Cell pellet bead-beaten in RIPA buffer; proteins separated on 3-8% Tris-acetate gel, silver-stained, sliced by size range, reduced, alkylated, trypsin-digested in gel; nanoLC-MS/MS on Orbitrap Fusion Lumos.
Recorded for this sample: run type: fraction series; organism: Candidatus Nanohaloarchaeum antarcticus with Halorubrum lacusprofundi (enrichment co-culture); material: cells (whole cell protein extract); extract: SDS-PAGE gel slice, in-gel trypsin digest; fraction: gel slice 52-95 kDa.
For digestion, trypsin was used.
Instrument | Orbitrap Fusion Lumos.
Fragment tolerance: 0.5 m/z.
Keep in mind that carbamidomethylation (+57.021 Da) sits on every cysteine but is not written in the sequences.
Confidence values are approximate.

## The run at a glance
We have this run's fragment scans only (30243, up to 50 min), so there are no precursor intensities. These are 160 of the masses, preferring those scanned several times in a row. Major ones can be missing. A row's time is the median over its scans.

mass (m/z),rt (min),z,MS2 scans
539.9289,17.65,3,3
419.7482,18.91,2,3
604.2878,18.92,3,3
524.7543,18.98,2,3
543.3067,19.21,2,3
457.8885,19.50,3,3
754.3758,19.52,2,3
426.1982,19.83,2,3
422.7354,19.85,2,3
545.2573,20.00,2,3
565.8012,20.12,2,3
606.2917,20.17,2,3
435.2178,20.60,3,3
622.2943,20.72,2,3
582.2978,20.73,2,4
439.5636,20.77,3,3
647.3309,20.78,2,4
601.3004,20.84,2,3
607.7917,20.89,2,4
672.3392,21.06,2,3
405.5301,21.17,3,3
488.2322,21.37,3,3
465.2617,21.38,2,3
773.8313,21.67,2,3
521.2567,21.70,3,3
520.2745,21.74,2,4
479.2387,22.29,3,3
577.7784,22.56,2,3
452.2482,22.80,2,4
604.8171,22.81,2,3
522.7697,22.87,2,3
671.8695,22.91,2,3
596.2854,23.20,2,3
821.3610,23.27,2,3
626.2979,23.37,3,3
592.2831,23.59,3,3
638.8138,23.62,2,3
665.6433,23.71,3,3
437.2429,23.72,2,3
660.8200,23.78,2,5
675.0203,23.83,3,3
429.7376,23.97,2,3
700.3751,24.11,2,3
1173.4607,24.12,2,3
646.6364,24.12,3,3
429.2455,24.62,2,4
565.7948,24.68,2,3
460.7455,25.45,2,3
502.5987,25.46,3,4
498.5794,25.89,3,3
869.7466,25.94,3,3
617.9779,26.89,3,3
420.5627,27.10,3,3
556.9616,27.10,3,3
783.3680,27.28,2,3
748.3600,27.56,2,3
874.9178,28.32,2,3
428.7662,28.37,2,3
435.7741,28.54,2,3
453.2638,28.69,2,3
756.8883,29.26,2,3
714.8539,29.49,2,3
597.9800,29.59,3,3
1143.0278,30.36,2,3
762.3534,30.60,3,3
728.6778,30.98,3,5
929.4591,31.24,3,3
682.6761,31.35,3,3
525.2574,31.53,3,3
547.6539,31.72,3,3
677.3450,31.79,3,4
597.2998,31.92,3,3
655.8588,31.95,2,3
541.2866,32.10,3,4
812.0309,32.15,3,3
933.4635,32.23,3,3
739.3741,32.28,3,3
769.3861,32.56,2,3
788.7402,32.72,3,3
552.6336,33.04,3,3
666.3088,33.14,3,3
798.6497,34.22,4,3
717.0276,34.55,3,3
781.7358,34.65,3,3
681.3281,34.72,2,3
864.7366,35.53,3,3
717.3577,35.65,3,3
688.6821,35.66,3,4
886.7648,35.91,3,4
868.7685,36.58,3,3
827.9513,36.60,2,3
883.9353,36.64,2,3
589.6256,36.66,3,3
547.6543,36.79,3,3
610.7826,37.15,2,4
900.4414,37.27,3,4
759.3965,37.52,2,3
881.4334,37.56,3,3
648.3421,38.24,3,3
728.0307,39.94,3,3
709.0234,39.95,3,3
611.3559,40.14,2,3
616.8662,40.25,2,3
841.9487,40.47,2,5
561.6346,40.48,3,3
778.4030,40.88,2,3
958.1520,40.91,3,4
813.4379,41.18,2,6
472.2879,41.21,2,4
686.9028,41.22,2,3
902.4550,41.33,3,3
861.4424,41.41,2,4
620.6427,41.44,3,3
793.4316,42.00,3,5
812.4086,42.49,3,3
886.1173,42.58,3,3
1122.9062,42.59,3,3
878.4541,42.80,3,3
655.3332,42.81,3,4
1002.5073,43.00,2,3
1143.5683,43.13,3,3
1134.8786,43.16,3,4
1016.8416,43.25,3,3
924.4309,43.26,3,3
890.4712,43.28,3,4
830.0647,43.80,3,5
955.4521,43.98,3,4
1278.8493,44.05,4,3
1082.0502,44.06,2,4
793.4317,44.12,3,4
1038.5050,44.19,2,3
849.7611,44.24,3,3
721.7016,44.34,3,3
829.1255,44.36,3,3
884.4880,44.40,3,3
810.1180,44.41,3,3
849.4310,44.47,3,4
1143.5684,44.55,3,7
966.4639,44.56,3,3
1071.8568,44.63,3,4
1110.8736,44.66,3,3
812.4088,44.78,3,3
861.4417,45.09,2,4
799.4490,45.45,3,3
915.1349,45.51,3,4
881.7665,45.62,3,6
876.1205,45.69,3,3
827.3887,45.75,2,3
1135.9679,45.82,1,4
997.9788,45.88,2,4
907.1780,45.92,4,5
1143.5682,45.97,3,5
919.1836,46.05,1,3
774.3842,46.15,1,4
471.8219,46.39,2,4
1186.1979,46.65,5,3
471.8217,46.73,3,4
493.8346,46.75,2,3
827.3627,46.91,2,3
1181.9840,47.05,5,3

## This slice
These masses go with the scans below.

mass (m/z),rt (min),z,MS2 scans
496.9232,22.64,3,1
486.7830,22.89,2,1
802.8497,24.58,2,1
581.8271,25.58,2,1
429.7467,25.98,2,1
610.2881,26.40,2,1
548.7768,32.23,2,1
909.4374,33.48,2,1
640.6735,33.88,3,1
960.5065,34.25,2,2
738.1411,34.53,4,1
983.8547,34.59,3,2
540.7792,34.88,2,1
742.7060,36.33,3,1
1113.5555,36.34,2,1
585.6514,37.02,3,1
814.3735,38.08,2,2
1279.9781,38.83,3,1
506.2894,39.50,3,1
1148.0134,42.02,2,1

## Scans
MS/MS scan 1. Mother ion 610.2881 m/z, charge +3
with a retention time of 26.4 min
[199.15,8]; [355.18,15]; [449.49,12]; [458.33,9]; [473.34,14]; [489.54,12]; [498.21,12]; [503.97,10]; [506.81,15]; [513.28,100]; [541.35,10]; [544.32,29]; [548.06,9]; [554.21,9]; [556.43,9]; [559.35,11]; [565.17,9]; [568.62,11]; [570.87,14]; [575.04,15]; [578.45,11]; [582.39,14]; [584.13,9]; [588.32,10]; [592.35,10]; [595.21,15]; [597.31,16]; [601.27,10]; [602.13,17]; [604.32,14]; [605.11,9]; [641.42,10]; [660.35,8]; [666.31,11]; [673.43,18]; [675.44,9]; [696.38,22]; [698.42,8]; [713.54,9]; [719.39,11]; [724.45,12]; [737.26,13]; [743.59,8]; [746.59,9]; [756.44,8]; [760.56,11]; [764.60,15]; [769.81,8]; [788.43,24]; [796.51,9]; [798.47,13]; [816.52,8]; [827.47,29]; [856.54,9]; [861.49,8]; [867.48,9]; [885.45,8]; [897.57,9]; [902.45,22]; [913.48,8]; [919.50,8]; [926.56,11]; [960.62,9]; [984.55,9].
What each peak is: 473.34 = y4 | 544.32 = y5 +A | 673.43 = y6 +E | 788.43 = y7 +D | 902.45 = y8 +N | 498.21 = b5 | 597.31 = b6 +V | 696.38 = b7 +V | 926.56 = b9 +MV | 578.45 = b11++ +ND | 827.47 = b8 or b16++ | 604.32 = prec-H2O+++
Candidate: AGMTHVVMVNDEANSPR as its M+1 isotope, 0.99

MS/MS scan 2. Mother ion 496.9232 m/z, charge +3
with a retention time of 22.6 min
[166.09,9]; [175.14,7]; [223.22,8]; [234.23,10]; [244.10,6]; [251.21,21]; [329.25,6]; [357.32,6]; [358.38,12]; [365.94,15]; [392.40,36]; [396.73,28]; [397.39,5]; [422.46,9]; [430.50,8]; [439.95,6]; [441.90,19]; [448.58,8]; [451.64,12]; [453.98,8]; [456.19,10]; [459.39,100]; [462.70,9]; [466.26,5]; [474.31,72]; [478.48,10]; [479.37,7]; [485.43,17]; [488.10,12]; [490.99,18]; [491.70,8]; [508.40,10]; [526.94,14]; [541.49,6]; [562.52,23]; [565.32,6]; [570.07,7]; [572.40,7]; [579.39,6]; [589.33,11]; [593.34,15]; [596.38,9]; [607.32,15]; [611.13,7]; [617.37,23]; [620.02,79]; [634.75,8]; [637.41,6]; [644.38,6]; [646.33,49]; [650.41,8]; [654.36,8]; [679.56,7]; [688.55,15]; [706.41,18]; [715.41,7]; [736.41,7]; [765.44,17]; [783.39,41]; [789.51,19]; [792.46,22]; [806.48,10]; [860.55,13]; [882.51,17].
What each peak is: 175.14 = y1 +R | 474.31 = y4 +PTT | 589.33 = y5 +D | 646.33 = y6 +G | 783.39 = y7 +H | 392.40 = y7++ | 882.51 = y8 +V | 526.94 = y10++ +GI | 562.52 = y11++ +A | 620.02 = y12++ +D | 688.55 = y13++ +H | 459.39 = y13+++ | 251.21 = b2 +LH | 706.41 = b7 | 422.46 = b8++ +H | 508.40 = b10++ +GD | 223.22 = a2 | 466.26 = a5 | 579.39 = a6 | 441.90 = y8++ or b9-H2O++ | 607.32 = b6 or b12++ | 490.99 = prec-H2O+++
Candidate: LHDAGIVHGDPTTR, 0.99

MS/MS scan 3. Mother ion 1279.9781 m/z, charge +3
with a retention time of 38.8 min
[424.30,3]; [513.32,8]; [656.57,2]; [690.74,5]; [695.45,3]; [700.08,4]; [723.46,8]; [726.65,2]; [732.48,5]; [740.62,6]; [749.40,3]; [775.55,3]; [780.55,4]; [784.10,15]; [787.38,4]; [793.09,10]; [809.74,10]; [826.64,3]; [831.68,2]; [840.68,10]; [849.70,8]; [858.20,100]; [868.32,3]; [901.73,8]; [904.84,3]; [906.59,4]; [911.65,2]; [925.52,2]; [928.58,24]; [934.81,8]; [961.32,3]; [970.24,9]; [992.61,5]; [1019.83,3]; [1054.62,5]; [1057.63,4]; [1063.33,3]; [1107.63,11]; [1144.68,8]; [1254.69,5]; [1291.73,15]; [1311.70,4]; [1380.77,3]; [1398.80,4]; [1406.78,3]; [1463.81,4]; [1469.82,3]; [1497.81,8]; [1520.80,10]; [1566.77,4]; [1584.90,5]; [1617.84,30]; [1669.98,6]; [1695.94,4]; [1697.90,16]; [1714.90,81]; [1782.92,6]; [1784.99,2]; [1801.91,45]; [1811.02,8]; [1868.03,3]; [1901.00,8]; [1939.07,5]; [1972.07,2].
What each peak is: 732.48 = y6 | 928.58 = y8 +PV | 1057.63 = y9 +E | 1144.68 = y10 +S | 1291.73 = y11 +F | 1406.78 = y12 +D | 1463.81 = y13 +G | 1520.80 = y14 +G | 1617.84 = y15 +P | 809.74 = y15++ | 1714.90 = y16 +P | 858.20 = y16++ | 1801.91 = y17 +S | 901.73 = y17++ | 1901.00 = y18 +V | 1972.07 = y19 +A | 513.32 = b5 | 723.46 = b7 +PL | 925.52 = b9 +SN(deam) | 911.65 = y8-NH3 | 1697.90 = y16-NH3 | 1784.99 = y17-NH3 | 695.45 = a7
Candidate: AGRVEPLSN(deam)QDPGSVSIVGAVSPPGGDFSEPVTQNTLR as its M+2 isotope, 0.80; else AGRVEPLSNQ(deam)DPGSVSIVGAVSPPGGDFSEPVTQNTLR as its M+2 isotope, 0.05

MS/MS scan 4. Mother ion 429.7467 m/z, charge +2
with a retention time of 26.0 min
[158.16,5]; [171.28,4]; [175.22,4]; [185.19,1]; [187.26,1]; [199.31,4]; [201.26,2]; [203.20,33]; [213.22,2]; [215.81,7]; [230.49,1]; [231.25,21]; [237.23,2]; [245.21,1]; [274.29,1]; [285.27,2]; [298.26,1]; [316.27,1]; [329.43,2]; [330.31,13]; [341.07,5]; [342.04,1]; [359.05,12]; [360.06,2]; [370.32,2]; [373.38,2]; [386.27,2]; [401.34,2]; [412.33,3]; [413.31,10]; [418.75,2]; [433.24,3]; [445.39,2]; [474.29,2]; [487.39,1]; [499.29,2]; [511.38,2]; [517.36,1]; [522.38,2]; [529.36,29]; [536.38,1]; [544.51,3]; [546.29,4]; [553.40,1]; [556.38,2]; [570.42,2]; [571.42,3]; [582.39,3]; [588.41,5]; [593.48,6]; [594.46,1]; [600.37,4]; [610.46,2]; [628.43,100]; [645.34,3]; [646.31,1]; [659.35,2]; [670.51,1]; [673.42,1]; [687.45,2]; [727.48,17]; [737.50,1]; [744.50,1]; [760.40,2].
What each peak is: 175.22 = y1 +R | 215.81 = y4++ +PAS | 529.36 = y5 +V | 628.43 = y6 +V | 727.48 = y7 +V | 231.25 = b2 +MV | 330.31 = b3 +V | 158.16 = y1-NH3 | 412.33 = y4-H2O | 413.31 = y4-NH3 | 610.46 = y6-H2O | 203.20 = a2 | 401.34 = a4
Candidate: MVVVPASR, 0.85; else none of these, 0.15

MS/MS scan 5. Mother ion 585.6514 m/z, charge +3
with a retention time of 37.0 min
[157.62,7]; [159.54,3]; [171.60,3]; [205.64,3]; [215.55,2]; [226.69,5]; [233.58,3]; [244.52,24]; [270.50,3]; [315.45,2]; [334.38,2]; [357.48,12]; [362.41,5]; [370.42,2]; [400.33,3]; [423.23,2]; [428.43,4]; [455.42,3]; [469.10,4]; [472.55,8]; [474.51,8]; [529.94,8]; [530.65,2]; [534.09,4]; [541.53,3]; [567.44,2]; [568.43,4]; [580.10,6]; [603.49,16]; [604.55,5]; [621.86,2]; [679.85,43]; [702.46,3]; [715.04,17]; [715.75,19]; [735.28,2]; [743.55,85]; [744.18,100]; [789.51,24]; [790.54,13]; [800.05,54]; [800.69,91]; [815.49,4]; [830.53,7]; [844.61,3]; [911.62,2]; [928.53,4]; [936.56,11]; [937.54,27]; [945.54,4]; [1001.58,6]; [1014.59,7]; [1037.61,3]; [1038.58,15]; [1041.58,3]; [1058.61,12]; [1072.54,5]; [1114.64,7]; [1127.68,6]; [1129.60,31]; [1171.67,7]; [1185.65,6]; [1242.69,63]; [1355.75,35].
What each peak is: 244.52 = y2 +PK | 357.48 = y3 +L | 472.55 = y4 +D | 830.53 = y7 +RSD | 945.54 = y8 +D | 1058.61 = y9 +L | 529.94 = y9++ | 1171.67 = y10 +I | 679.85 = y11++ +W | 715.04 = y12++ +A | 743.55 = y13++ +G | 800.05 = y14++ +L | 270.50 = b3 +GVL | 541.53 = b10++ | 455.42 = y4-NH3
Candidate: GVLGAWILDRSDDLPK, 0.99

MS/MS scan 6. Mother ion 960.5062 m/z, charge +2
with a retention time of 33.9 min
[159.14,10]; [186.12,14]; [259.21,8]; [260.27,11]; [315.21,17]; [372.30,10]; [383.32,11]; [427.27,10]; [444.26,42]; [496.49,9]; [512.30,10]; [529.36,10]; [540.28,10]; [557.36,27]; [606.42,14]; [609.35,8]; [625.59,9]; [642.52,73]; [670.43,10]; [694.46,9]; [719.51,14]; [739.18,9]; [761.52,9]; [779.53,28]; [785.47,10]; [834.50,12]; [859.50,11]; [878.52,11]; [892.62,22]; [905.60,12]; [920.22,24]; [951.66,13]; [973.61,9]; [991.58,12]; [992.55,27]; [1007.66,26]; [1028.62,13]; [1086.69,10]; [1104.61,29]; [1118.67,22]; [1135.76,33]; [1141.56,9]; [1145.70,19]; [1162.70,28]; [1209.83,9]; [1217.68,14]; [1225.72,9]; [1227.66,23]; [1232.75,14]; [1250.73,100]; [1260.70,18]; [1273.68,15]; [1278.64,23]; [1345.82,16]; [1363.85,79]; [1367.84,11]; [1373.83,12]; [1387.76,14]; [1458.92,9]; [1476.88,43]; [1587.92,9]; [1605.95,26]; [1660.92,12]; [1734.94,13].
What each peak is: 260.27 = y2 +IK | 444.26 = y4 +AI | 642.52 = y6 +PT | 779.53 = y7 +H | 892.62 = y8 +I | 1007.66 = y9 +D | 1135.76 = y10 +Q | 1605.95 = y14 | 1734.94 = y15 +E | 186.12 = b2 +NA | 315.21 = b3 +E | 785.47 = b7 | 1028.62 = b9 +QD | 1141.56 = b10 +I | 1278.64 = b11 +H | 1476.88 = b13 +PT | 1660.92 = b15 +AI | 427.27 = y4-NH3 | 761.52 = y7-H2O | 1118.67 = y10-NH3 | 1587.92 = y14-H2O | 1260.70 = b11-H2O | 951.66 = prec-H2O++
Candidate: NAEDLLEQDIHPTAIIK, 0.99

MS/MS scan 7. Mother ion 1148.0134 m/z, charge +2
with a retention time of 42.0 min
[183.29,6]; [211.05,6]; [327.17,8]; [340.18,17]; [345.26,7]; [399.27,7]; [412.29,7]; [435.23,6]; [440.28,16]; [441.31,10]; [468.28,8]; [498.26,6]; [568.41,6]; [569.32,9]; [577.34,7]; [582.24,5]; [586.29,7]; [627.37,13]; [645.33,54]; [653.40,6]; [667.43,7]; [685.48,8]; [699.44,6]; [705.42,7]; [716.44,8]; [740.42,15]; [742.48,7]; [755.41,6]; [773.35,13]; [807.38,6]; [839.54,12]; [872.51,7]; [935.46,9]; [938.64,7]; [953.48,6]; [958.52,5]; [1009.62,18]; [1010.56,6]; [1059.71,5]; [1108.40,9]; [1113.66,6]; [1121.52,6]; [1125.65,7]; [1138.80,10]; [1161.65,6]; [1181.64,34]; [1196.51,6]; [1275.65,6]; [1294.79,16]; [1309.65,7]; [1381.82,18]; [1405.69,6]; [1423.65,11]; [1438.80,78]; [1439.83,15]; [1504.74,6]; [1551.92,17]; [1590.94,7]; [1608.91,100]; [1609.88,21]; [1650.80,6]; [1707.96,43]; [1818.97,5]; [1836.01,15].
What each peak is: 435.23 = y4 | 645.33 = y6 +PI | 716.44 = y7 +A | 773.35 = y8 +G | 872.51 = y9 +V | 953.48 = b8 | 1196.51 = b10 +WG | 1423.65 = b12 +NL | 1650.80 = b15 +VGA | 627.37 = y6-H2O | 699.44 = y7-NH3 | 755.41 = y8-H2O | 705.42 = b6-H2O | 807.38 = b7-NH3 | 935.46 = b8-H2O | 1121.52 = b9-H2O | 1405.69 = b12-H2O | 1504.74 = b13-H2O
Candidate: NYDGSWTEWGNLVGAPIETGE, 0.90

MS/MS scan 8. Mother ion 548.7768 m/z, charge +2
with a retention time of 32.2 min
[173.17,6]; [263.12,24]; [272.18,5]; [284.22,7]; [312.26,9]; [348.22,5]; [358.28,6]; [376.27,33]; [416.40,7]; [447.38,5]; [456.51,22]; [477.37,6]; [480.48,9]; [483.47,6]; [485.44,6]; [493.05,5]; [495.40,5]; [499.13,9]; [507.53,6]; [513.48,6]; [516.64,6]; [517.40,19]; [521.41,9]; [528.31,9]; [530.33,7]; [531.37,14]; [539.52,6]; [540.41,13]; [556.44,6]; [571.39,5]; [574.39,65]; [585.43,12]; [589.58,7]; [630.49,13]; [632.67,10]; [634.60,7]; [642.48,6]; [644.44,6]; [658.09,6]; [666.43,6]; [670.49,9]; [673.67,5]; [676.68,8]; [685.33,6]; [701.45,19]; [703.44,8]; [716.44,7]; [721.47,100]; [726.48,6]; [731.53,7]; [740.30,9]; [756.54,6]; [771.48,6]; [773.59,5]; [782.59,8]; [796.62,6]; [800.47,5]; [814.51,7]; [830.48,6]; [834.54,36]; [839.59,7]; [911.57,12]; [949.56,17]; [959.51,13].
What each peak is: 416.40 = y4 | 517.40 = y5 +T | 574.39 = y6 +G | 721.47 = y7 +F | 834.54 = y8 +L | 949.56 = y9 +D | 263.12 = b2 +M(ox)D | 376.27 = b3 +L | 556.44 = y6-H2O | 703.44 = y7-H2O | 358.28 = b3-H2O | 348.22 = a3
Candidate: M(ox)DLFGTAGIR, 0.99

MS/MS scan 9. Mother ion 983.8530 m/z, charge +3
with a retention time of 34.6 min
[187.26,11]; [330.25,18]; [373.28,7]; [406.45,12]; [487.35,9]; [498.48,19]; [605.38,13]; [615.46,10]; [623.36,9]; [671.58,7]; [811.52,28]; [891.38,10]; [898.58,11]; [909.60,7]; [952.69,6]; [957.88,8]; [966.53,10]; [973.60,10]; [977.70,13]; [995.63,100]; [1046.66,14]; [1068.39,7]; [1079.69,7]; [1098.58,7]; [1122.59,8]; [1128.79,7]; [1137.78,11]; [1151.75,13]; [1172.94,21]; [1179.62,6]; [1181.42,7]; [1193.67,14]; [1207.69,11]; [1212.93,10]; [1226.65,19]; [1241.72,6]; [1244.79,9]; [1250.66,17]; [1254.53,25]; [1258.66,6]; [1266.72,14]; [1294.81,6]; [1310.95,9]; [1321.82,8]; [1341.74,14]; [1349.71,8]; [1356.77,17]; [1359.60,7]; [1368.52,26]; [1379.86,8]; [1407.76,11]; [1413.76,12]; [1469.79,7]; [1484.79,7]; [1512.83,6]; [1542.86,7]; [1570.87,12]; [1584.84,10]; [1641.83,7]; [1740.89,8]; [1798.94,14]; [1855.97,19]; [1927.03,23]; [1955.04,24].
What each peak is: 373.28 = y3 +PEK | 487.35 = y4 +N | 615.46 = y5 +K | 811.52 = y7 +PV | 406.45 = y7++ | 898.58 = y8 +S | 995.63 = y9 +P | 498.48 = y9++ | 1151.75 = y11 +GV | 1266.72 = y12 +D | 1379.86 = y13 +L | 1542.86 = y14 +Y | 952.69 = y17++ +PTY | 1172.94 = y21++ | 1254.53 = y22++ +Y | 1310.95 = y23++ +L | 1368.52 = y24++ +D | 330.25 = b3 +TLD | 1046.66 = b9 | 1244.79 = b11 +PT | 1407.76 = b12 +Y | 1570.87 = b13 +Y | 1798.94 = b15 +LD | 1855.97 = b16 +G | 1955.04 = b17 +V | 1226.65 = b11-H2O | 187.26 = a2 or y3++
Candidate: TLDLYANVRPTYYLDGVPSPVKNPEK, 0.99

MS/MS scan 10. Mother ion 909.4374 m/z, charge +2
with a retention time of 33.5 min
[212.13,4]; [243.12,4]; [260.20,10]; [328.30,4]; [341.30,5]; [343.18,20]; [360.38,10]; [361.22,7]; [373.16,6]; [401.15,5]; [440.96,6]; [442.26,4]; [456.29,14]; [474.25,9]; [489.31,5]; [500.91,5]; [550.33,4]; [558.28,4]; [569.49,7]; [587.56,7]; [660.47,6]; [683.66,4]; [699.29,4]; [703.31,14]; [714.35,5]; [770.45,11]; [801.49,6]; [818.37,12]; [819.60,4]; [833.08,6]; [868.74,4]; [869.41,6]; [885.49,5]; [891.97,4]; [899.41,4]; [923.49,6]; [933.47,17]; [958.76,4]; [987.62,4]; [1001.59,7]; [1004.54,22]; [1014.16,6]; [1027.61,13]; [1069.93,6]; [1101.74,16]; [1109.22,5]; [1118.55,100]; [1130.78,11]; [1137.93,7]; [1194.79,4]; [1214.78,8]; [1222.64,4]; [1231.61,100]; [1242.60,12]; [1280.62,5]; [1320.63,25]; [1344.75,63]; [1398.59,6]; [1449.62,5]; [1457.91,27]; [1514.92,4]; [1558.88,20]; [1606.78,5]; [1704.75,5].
What each peak is: 360.38 = y3 +NAR | 489.31 = y4 +E | 703.31 = y6 +VD | 818.37 = y7 +D | 933.47 = y8 +D | 1004.54 = y9 +A | 1118.55 = y10 +N | 1231.61 = y11 +L | 1344.75 = y12 +L | 1457.91 = y13 +L | 1558.88 = y14 +T | 260.20 = b2 +MQ | 361.22 = b3 +T | 474.25 = b4 +L | 885.49 = b8 | 1214.78 = b11 +DDV | 801.49 = y7-NH3 | 243.12 = b2-NH3 | 343.18 = b3-H2O | 456.29 = b4-H2O | 569.49 = b5-H2O
Candidate: MQTLLLNADDVDENAR, 0.99

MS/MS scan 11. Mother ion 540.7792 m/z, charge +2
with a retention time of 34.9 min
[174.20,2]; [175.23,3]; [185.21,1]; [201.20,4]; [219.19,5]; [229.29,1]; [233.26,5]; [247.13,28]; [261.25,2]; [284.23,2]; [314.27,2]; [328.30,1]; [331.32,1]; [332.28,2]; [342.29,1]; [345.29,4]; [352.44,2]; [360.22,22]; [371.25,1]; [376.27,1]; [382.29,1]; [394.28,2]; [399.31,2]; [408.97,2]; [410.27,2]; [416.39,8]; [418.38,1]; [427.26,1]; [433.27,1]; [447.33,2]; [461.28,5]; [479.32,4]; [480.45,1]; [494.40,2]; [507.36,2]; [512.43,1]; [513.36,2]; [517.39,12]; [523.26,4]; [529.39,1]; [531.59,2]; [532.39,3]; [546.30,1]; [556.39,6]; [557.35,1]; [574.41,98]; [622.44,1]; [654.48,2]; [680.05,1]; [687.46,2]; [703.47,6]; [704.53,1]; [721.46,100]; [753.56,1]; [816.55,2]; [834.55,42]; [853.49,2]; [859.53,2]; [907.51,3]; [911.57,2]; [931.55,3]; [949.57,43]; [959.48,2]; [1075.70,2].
Against scan 8, this peptide measures about 16.00 Da lighter. The peaks in common include scan 8's y4, y5, y6, y7, y8 and y9. Shifted by that mass: scan 8's b2 to 247.13, b3 to 360.22.
What each peak is: 175.23 = y1 +R | 345.29 = y3 +GI | 416.39 = y4 +A | 517.39 = y5 +T | 574.41 = y6 +G | 721.46 = y7 +F | 834.55 = y8 +L | 949.57 = y9 +D | 247.13 = b2 +MD | 360.22 = b3 +L | 556.39 = y6-H2O | 703.47 = y7-H2O | 408.97 = y8-H2O++ | 931.55 = y9-H2O | 219.19 = a2 | 479.32 = a4
Candidate: MDLFGTAGIR, 0.99

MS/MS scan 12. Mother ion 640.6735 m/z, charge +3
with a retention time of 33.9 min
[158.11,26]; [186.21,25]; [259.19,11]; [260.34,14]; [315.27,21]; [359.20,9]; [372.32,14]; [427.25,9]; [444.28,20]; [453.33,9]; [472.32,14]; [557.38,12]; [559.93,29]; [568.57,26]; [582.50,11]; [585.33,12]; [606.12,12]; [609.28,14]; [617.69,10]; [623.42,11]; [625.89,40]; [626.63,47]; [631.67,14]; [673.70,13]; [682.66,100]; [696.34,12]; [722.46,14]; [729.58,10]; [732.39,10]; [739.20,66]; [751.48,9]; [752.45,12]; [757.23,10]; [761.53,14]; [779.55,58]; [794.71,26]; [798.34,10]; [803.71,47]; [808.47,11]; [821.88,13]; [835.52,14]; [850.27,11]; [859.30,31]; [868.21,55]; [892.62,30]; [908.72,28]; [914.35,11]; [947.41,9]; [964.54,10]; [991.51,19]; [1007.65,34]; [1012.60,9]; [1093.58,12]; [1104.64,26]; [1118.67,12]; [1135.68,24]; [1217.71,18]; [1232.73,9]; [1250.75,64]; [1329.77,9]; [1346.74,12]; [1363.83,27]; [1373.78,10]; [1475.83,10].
Same neutral mass as scan 6, in a different charge state and at about the same time. Recurring here: scan 6's b2, b3, y2, y4, y7, y8, y9 and y10.
What each peak is: 260.34 = y2 +IK | 444.28 = y4 +AI | 779.55 = y7 +HPT | 892.62 = y8 +I | 1007.65 = y9 +D | 1135.68 = y10 +Q | 568.57 = y10++ | 803.71 = y14++ | 868.21 = y15++ +E | 186.21 = b2 +NA | 315.27 = b3 +E | 739.20 = b13++ | 761.53 = y7-H2O | 1118.67 = y10-NH3 | 158.11 = a2
Candidate: NAEDLLEQDIHPTAIIK, 0.99

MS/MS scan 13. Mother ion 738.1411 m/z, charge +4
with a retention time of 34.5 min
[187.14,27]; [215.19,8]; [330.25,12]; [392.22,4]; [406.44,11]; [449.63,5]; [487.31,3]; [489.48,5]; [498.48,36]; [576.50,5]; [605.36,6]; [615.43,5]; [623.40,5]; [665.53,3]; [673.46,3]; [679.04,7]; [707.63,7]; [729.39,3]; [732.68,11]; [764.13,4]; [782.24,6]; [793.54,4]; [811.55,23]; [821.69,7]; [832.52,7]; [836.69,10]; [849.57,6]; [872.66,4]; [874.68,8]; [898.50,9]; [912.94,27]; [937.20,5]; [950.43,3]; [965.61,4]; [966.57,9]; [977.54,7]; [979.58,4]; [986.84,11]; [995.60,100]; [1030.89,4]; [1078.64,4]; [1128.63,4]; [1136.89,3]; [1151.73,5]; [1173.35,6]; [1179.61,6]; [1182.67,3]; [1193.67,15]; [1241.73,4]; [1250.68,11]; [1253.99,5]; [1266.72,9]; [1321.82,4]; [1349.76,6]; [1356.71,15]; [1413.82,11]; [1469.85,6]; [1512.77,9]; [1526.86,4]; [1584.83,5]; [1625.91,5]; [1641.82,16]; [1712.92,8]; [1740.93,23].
The same neutral mass as scan 9, in a different charge state and at about the same time. Shared peaks include that scan's y5, y7, y7++, y8, y9, y9++, y11 and y12.
What each peak is: 487.31 = y4 | 615.43 = y5 +K | 811.55 = y7 +PV | 406.44 = y7++ | 898.50 = y8 +S | 995.60 = y9 +P | 498.48 = y9++ | 1151.73 = y11 +GV | 576.50 = y11++ | 1266.72 = y12 +D | 836.69 = y22+++ | 912.94 = y24+++ +DL | 215.19 = b2 +TL | 330.25 = b3 +D | 793.54 = y7-H2O | 977.54 = y9-H2O | 187.14 = a2 or y3++
Candidate: TLDLYANVRPTYYLDGVPSPVKNPEK, 0.99

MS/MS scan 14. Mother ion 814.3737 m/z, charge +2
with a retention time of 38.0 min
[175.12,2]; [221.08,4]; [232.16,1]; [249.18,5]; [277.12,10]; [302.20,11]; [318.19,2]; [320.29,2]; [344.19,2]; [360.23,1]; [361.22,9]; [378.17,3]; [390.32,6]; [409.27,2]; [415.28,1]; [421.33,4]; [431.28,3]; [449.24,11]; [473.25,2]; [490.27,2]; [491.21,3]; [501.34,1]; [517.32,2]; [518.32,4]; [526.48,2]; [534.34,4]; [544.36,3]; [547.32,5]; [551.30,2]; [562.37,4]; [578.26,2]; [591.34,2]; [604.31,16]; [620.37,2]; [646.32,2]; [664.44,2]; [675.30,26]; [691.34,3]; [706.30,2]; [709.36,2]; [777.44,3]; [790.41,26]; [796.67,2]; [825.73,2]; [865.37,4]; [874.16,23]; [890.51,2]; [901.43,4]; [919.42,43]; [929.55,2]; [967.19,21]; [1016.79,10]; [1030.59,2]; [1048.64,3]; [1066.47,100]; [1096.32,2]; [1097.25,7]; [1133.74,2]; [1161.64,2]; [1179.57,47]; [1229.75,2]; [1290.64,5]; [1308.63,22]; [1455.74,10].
What each peak is: 175.12 = y1 +R | 361.22 = y2 +W | 490.27 = y3 +E | 547.32 = y4 +G | 604.31 = y5 +G | 675.30 = y6 +A | 790.41 = y7 +D | 919.42 = y8 +E | 1066.47 = y9 +F | 1179.57 = y10 +L | 1308.63 = y11 +E | 1455.74 = y12 +F | 449.24 = b4 | 562.37 = b5 +L | 709.36 = b6 +F | 473.25 = y3-NH3 | 901.43 = y8-H2O | 1290.64 = y11-H2O | 302.20 = b3-H2O | 431.28 = b4-H2O | 544.36 = b5-H2O | 691.34 = b6-H2O | 421.33 = a4 | 534.34 = a5
Candidate: ATFELFEDAGGEWR, 0.99

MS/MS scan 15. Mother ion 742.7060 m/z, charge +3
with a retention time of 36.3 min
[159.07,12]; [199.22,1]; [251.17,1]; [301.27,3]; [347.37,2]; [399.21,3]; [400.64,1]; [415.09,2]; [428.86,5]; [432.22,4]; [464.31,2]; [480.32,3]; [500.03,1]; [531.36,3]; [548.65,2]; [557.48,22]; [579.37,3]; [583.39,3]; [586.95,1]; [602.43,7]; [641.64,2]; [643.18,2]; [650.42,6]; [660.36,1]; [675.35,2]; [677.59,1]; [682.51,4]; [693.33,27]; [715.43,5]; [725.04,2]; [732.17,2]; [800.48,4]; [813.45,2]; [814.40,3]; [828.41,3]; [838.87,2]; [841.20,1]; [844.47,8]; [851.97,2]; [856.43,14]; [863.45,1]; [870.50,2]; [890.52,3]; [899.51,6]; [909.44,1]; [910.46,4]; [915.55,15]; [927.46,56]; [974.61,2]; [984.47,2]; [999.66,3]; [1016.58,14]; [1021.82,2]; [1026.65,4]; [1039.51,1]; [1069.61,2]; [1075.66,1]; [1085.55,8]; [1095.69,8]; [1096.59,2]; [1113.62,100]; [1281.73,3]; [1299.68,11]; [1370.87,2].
What each peak is: 301.27 = y3 +GPK | 432.22 = y4 +M | 531.36 = y5 +V | 602.43 = y6 +A | 715.43 = y7 +I | 844.47 = y8 +E | 915.55 = y9 +A | 1016.58 = y10 +T | 1113.62 = y11 +P | 1299.68 = y12 +W | 650.42 = y12++ | 1370.87 = y13 +A | 251.17 = b2 +HI | 480.32 = b5 +GGD | 579.37 = b6 +V | 693.33 = b7 +N | 856.43 = b8 +Y | 428.86 = b8++ | 927.46 = b9 +A | 1281.73 = y12-H2O | 675.35 = b7-H2O | 910.46 = b9-NH3 | 828.41 = a8 | 899.51 = a9 | 557.48 = y11++ or b10++ | 159.07 = imm(W)
Candidate: HIGGDVNYAWPTAEIAVMGPK, 0.99

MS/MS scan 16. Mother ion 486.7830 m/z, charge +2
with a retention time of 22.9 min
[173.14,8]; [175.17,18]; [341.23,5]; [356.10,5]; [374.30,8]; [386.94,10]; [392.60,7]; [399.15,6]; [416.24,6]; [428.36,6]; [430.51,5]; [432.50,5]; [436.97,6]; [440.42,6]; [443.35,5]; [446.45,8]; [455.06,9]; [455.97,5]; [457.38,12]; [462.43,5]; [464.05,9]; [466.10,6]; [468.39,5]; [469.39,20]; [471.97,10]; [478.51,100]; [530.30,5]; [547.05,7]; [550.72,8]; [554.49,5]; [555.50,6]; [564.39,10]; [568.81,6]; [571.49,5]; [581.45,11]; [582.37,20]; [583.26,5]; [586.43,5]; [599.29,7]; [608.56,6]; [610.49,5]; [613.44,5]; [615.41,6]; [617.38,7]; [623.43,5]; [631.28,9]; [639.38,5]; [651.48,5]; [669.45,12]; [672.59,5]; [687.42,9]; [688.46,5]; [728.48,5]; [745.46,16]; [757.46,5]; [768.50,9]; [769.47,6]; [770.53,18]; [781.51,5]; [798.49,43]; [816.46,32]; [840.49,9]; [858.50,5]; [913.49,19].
What each peak is: 175.17 = y1 +R | 617.38 = y5 | 745.46 = y6 +Q | 816.46 = y7 +A | 469.39 = b4 | 582.37 = b5 +L | 669.45 = b6 +S | 798.49 = b7 +E | 374.30 = y3-NH3 | 599.29 = y5-H2O | 728.48 = y6-NH3 | 564.39 = b5-H2O | 651.48 = b6-H2O | 781.51 = b7-NH3 | 770.53 = a7 | 583.26 = b5 M+1
Candidate: RAQLLSER, 0.98

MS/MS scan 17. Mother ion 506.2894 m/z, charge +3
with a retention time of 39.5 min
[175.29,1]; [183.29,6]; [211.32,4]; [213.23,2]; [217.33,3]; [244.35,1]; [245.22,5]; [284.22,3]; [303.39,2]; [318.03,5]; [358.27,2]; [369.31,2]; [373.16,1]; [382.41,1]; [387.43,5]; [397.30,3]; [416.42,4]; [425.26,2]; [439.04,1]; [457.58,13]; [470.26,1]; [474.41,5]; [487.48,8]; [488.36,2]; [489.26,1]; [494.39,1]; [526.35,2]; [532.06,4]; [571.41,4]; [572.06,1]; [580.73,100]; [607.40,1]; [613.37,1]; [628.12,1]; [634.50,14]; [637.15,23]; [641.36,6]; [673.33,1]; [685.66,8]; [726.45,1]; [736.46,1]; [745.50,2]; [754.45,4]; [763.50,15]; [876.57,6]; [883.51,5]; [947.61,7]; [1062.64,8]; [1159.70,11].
What each peak is: 416.42 = y3 +LKR | 487.48 = y4 +A | 634.50 = y5 +F | 318.03 = y5++ | 763.50 = y6 +E | 876.57 = y7 +L | 947.61 = y8 +A | 474.41 = y8++ | 1062.64 = y9 +D | 532.06 = y9++ | 1159.70 = y10 +P | 580.73 = y10++ | 387.43 = y10+++ | 637.15 = y11++ +L | 685.66 = y12++ +P | 457.58 = y12+++ | 245.22 = b2 +FP | 358.27 = b3 +L | 641.36 = b6 +PDA | 754.45 = b7 +L | 883.51 = b8 +E | 571.41 = y10-H2O++ | 488.36 = y4 M+1
Candidate: FPLPDALEFALKR, 0.99

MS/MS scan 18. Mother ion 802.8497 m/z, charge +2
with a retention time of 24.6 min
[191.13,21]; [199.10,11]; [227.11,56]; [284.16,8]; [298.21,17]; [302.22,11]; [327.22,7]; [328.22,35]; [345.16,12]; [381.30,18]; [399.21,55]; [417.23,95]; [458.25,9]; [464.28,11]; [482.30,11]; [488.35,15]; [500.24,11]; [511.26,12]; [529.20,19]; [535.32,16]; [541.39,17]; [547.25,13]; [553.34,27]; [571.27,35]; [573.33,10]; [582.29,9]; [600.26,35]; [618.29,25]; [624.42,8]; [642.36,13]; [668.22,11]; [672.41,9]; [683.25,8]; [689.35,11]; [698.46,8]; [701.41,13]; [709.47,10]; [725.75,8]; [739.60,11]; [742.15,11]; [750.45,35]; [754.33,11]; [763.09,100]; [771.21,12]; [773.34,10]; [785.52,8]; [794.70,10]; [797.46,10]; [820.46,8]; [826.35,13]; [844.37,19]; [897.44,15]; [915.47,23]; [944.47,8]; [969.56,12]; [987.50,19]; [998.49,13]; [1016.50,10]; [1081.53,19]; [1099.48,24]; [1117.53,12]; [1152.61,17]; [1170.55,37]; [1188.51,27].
What each peak is: 191.13 = y2 +TA | 417.23 = y4 +PE | 488.35 = y5 +A | 987.50 = y10 | 345.16 = b4 | 547.25 = b6 +SD | 618.29 = b7 +A | 844.37 = b9 +PE | 915.47 = b10 +A | 1016.50 = b11 +T | 1117.53 = b12 +T | 1188.51 = b13 +A | 399.21 = y4-H2O | 571.27 = y6-H2O | 327.22 = b4-H2O | 529.20 = b6-H2O | 600.26 = b7-H2O | 826.35 = b9-H2O | 897.44 = b10-H2O | 998.49 = b11-H2O | 1099.48 = b12-H2O | 1170.55 = b13-H2O
Candidate: AGTDSDAPEATTAPETA, 0.99

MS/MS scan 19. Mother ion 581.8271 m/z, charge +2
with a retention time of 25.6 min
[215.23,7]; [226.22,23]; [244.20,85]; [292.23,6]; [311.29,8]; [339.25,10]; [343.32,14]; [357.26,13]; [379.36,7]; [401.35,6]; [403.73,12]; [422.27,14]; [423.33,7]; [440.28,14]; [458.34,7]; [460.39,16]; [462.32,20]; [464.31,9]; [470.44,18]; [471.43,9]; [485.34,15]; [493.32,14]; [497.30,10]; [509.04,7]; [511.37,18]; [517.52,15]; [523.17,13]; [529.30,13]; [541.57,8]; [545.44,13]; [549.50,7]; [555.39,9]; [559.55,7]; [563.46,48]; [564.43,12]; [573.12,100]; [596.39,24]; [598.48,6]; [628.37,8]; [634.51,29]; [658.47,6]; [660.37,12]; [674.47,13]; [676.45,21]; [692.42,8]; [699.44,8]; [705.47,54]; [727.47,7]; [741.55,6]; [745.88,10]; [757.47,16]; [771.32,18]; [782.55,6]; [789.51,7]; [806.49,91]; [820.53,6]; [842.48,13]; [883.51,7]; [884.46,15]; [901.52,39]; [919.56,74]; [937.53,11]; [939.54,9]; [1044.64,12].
What each peak is: 343.32 = y3 +VPK | 471.43 = y4 +K | 634.51 = y5 +Y | 705.47 = y6 +A | 806.49 = y7 +T | 517.52 = y9++ +NL | 357.26 = b3 +ENL | 458.34 = b4 +T | 529.30 = b5 +A | 692.42 = b6 +Y | 820.53 = b7 +K | 789.51 = y7-NH3 | 339.25 = b3-H2O | 440.28 = b4-H2O | 511.37 = b5-H2O | 674.47 = b6-H2O | 901.52 = b8-H2O | 226.22 = y2-H2O or b2-H2O | 244.20 = y2 or b2 | 460.39 = y8++ or b8++ | 919.56 = y8 or b8 | 573.12 = prec-H2O++
Candidate: ENLTAYKVPK, 0.99

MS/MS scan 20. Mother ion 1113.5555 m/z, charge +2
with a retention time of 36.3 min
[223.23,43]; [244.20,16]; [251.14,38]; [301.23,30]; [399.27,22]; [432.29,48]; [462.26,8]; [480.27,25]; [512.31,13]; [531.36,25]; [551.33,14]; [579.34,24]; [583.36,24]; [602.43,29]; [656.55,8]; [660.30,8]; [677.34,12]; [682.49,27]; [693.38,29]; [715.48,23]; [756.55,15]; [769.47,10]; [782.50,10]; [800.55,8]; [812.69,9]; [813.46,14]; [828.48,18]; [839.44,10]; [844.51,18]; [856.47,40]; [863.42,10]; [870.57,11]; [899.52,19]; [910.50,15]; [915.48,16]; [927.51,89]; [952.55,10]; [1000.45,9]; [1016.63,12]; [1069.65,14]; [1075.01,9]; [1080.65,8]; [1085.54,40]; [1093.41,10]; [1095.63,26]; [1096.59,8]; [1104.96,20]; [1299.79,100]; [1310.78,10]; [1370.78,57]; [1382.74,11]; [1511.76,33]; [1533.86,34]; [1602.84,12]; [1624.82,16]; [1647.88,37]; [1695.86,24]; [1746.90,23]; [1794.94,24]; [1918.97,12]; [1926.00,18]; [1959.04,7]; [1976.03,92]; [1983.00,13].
Same neutral mass as scan 15, in a different charge state and at about the same time. Recurring here: that scan's y5, y6, y7, y8, y9, y10, y12 and y13.
What each peak is: 244.20 = y2 +PK | 301.23 = y3 +G | 432.29 = y4 +M | 531.36 = y5 +V | 602.43 = y6 +A | 715.48 = y7 +I | 844.51 = y8 +E | 915.48 = y9 +A | 1016.63 = y10 +T | 1299.79 = y12 +WP | 1370.78 = y13 +A | 1533.86 = y14 +Y | 1647.88 = y15 +N | 1746.90 = y16 +V | 1918.97 = y18 +GD | 1976.03 = y19 +G | 251.14 = b2 +HI | 480.27 = b5 +GGD | 579.34 = b6 +V | 693.38 = b7 +N | 856.47 = b8 +Y | 927.51 = b9 +A | 656.55 = b12++ +WPT | 1382.74 = b13 +A | 1511.76 = b14 +E | 756.55 = b14++ | 1624.82 = b15 +I | 1695.86 = b16 +A | 1794.94 = b17 +V | 1926.00 = b18 +M | 1983.00 = b19 +G | 1959.04 = y19-NH3 | 462.26 = b5-H2O | 839.44 = b8-NH3 | 910.50 = b9-NH3 | 223.23 = a2 | 551.33 = a6 | 828.48 = a8 | 899.52 = a9 | 1085.54 = a10 | 1095.63 = y11-H2O or b10-H2O
Candidate: HIGGDVNYAWPTAEIAVMGPK, 0.99

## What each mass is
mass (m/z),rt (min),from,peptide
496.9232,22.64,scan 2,LHDAGIVHGDPTTR
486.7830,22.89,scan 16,RAQLLSER
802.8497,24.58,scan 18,AGTDSDAPEATTAPETA
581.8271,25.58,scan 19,ENLTAYKVPK
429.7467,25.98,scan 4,MVVVPASR
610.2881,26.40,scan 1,AGMTHVVMVNDEANSPR as its M+1 isotope
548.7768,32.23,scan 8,M(ox)DLFGTAGIR
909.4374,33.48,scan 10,MQTLLLNADDVDENAR
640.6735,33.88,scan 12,NAEDLLEQDIHPTAIIK
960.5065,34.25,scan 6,NAEDLLEQDIHPTAIIK
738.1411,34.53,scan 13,TLDLYANVRPTYYLDGVPSPVKNPEK
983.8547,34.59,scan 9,TLDLYANVRPTYYLDGVPSPVKNPEK
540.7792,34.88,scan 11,MDLFGTAGIR
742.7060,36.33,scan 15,HIGGDVNYAWPTAEIAVMGPK
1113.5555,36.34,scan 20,HIGGDVNYAWPTAEIAVMGPK
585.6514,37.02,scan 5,GVLGAWILDRSDDLPK
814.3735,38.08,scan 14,ATFELFEDAGGEWR
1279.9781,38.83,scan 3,AGRVEPLSN(deam)QDPGSVSIVGAVSPPGGDFSEPVTQNTLR as its M+2 isotope (uncertain)
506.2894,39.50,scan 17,FPLPDALEFALKR
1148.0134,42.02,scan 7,NYDGSWTEWGNLVGAPIETGE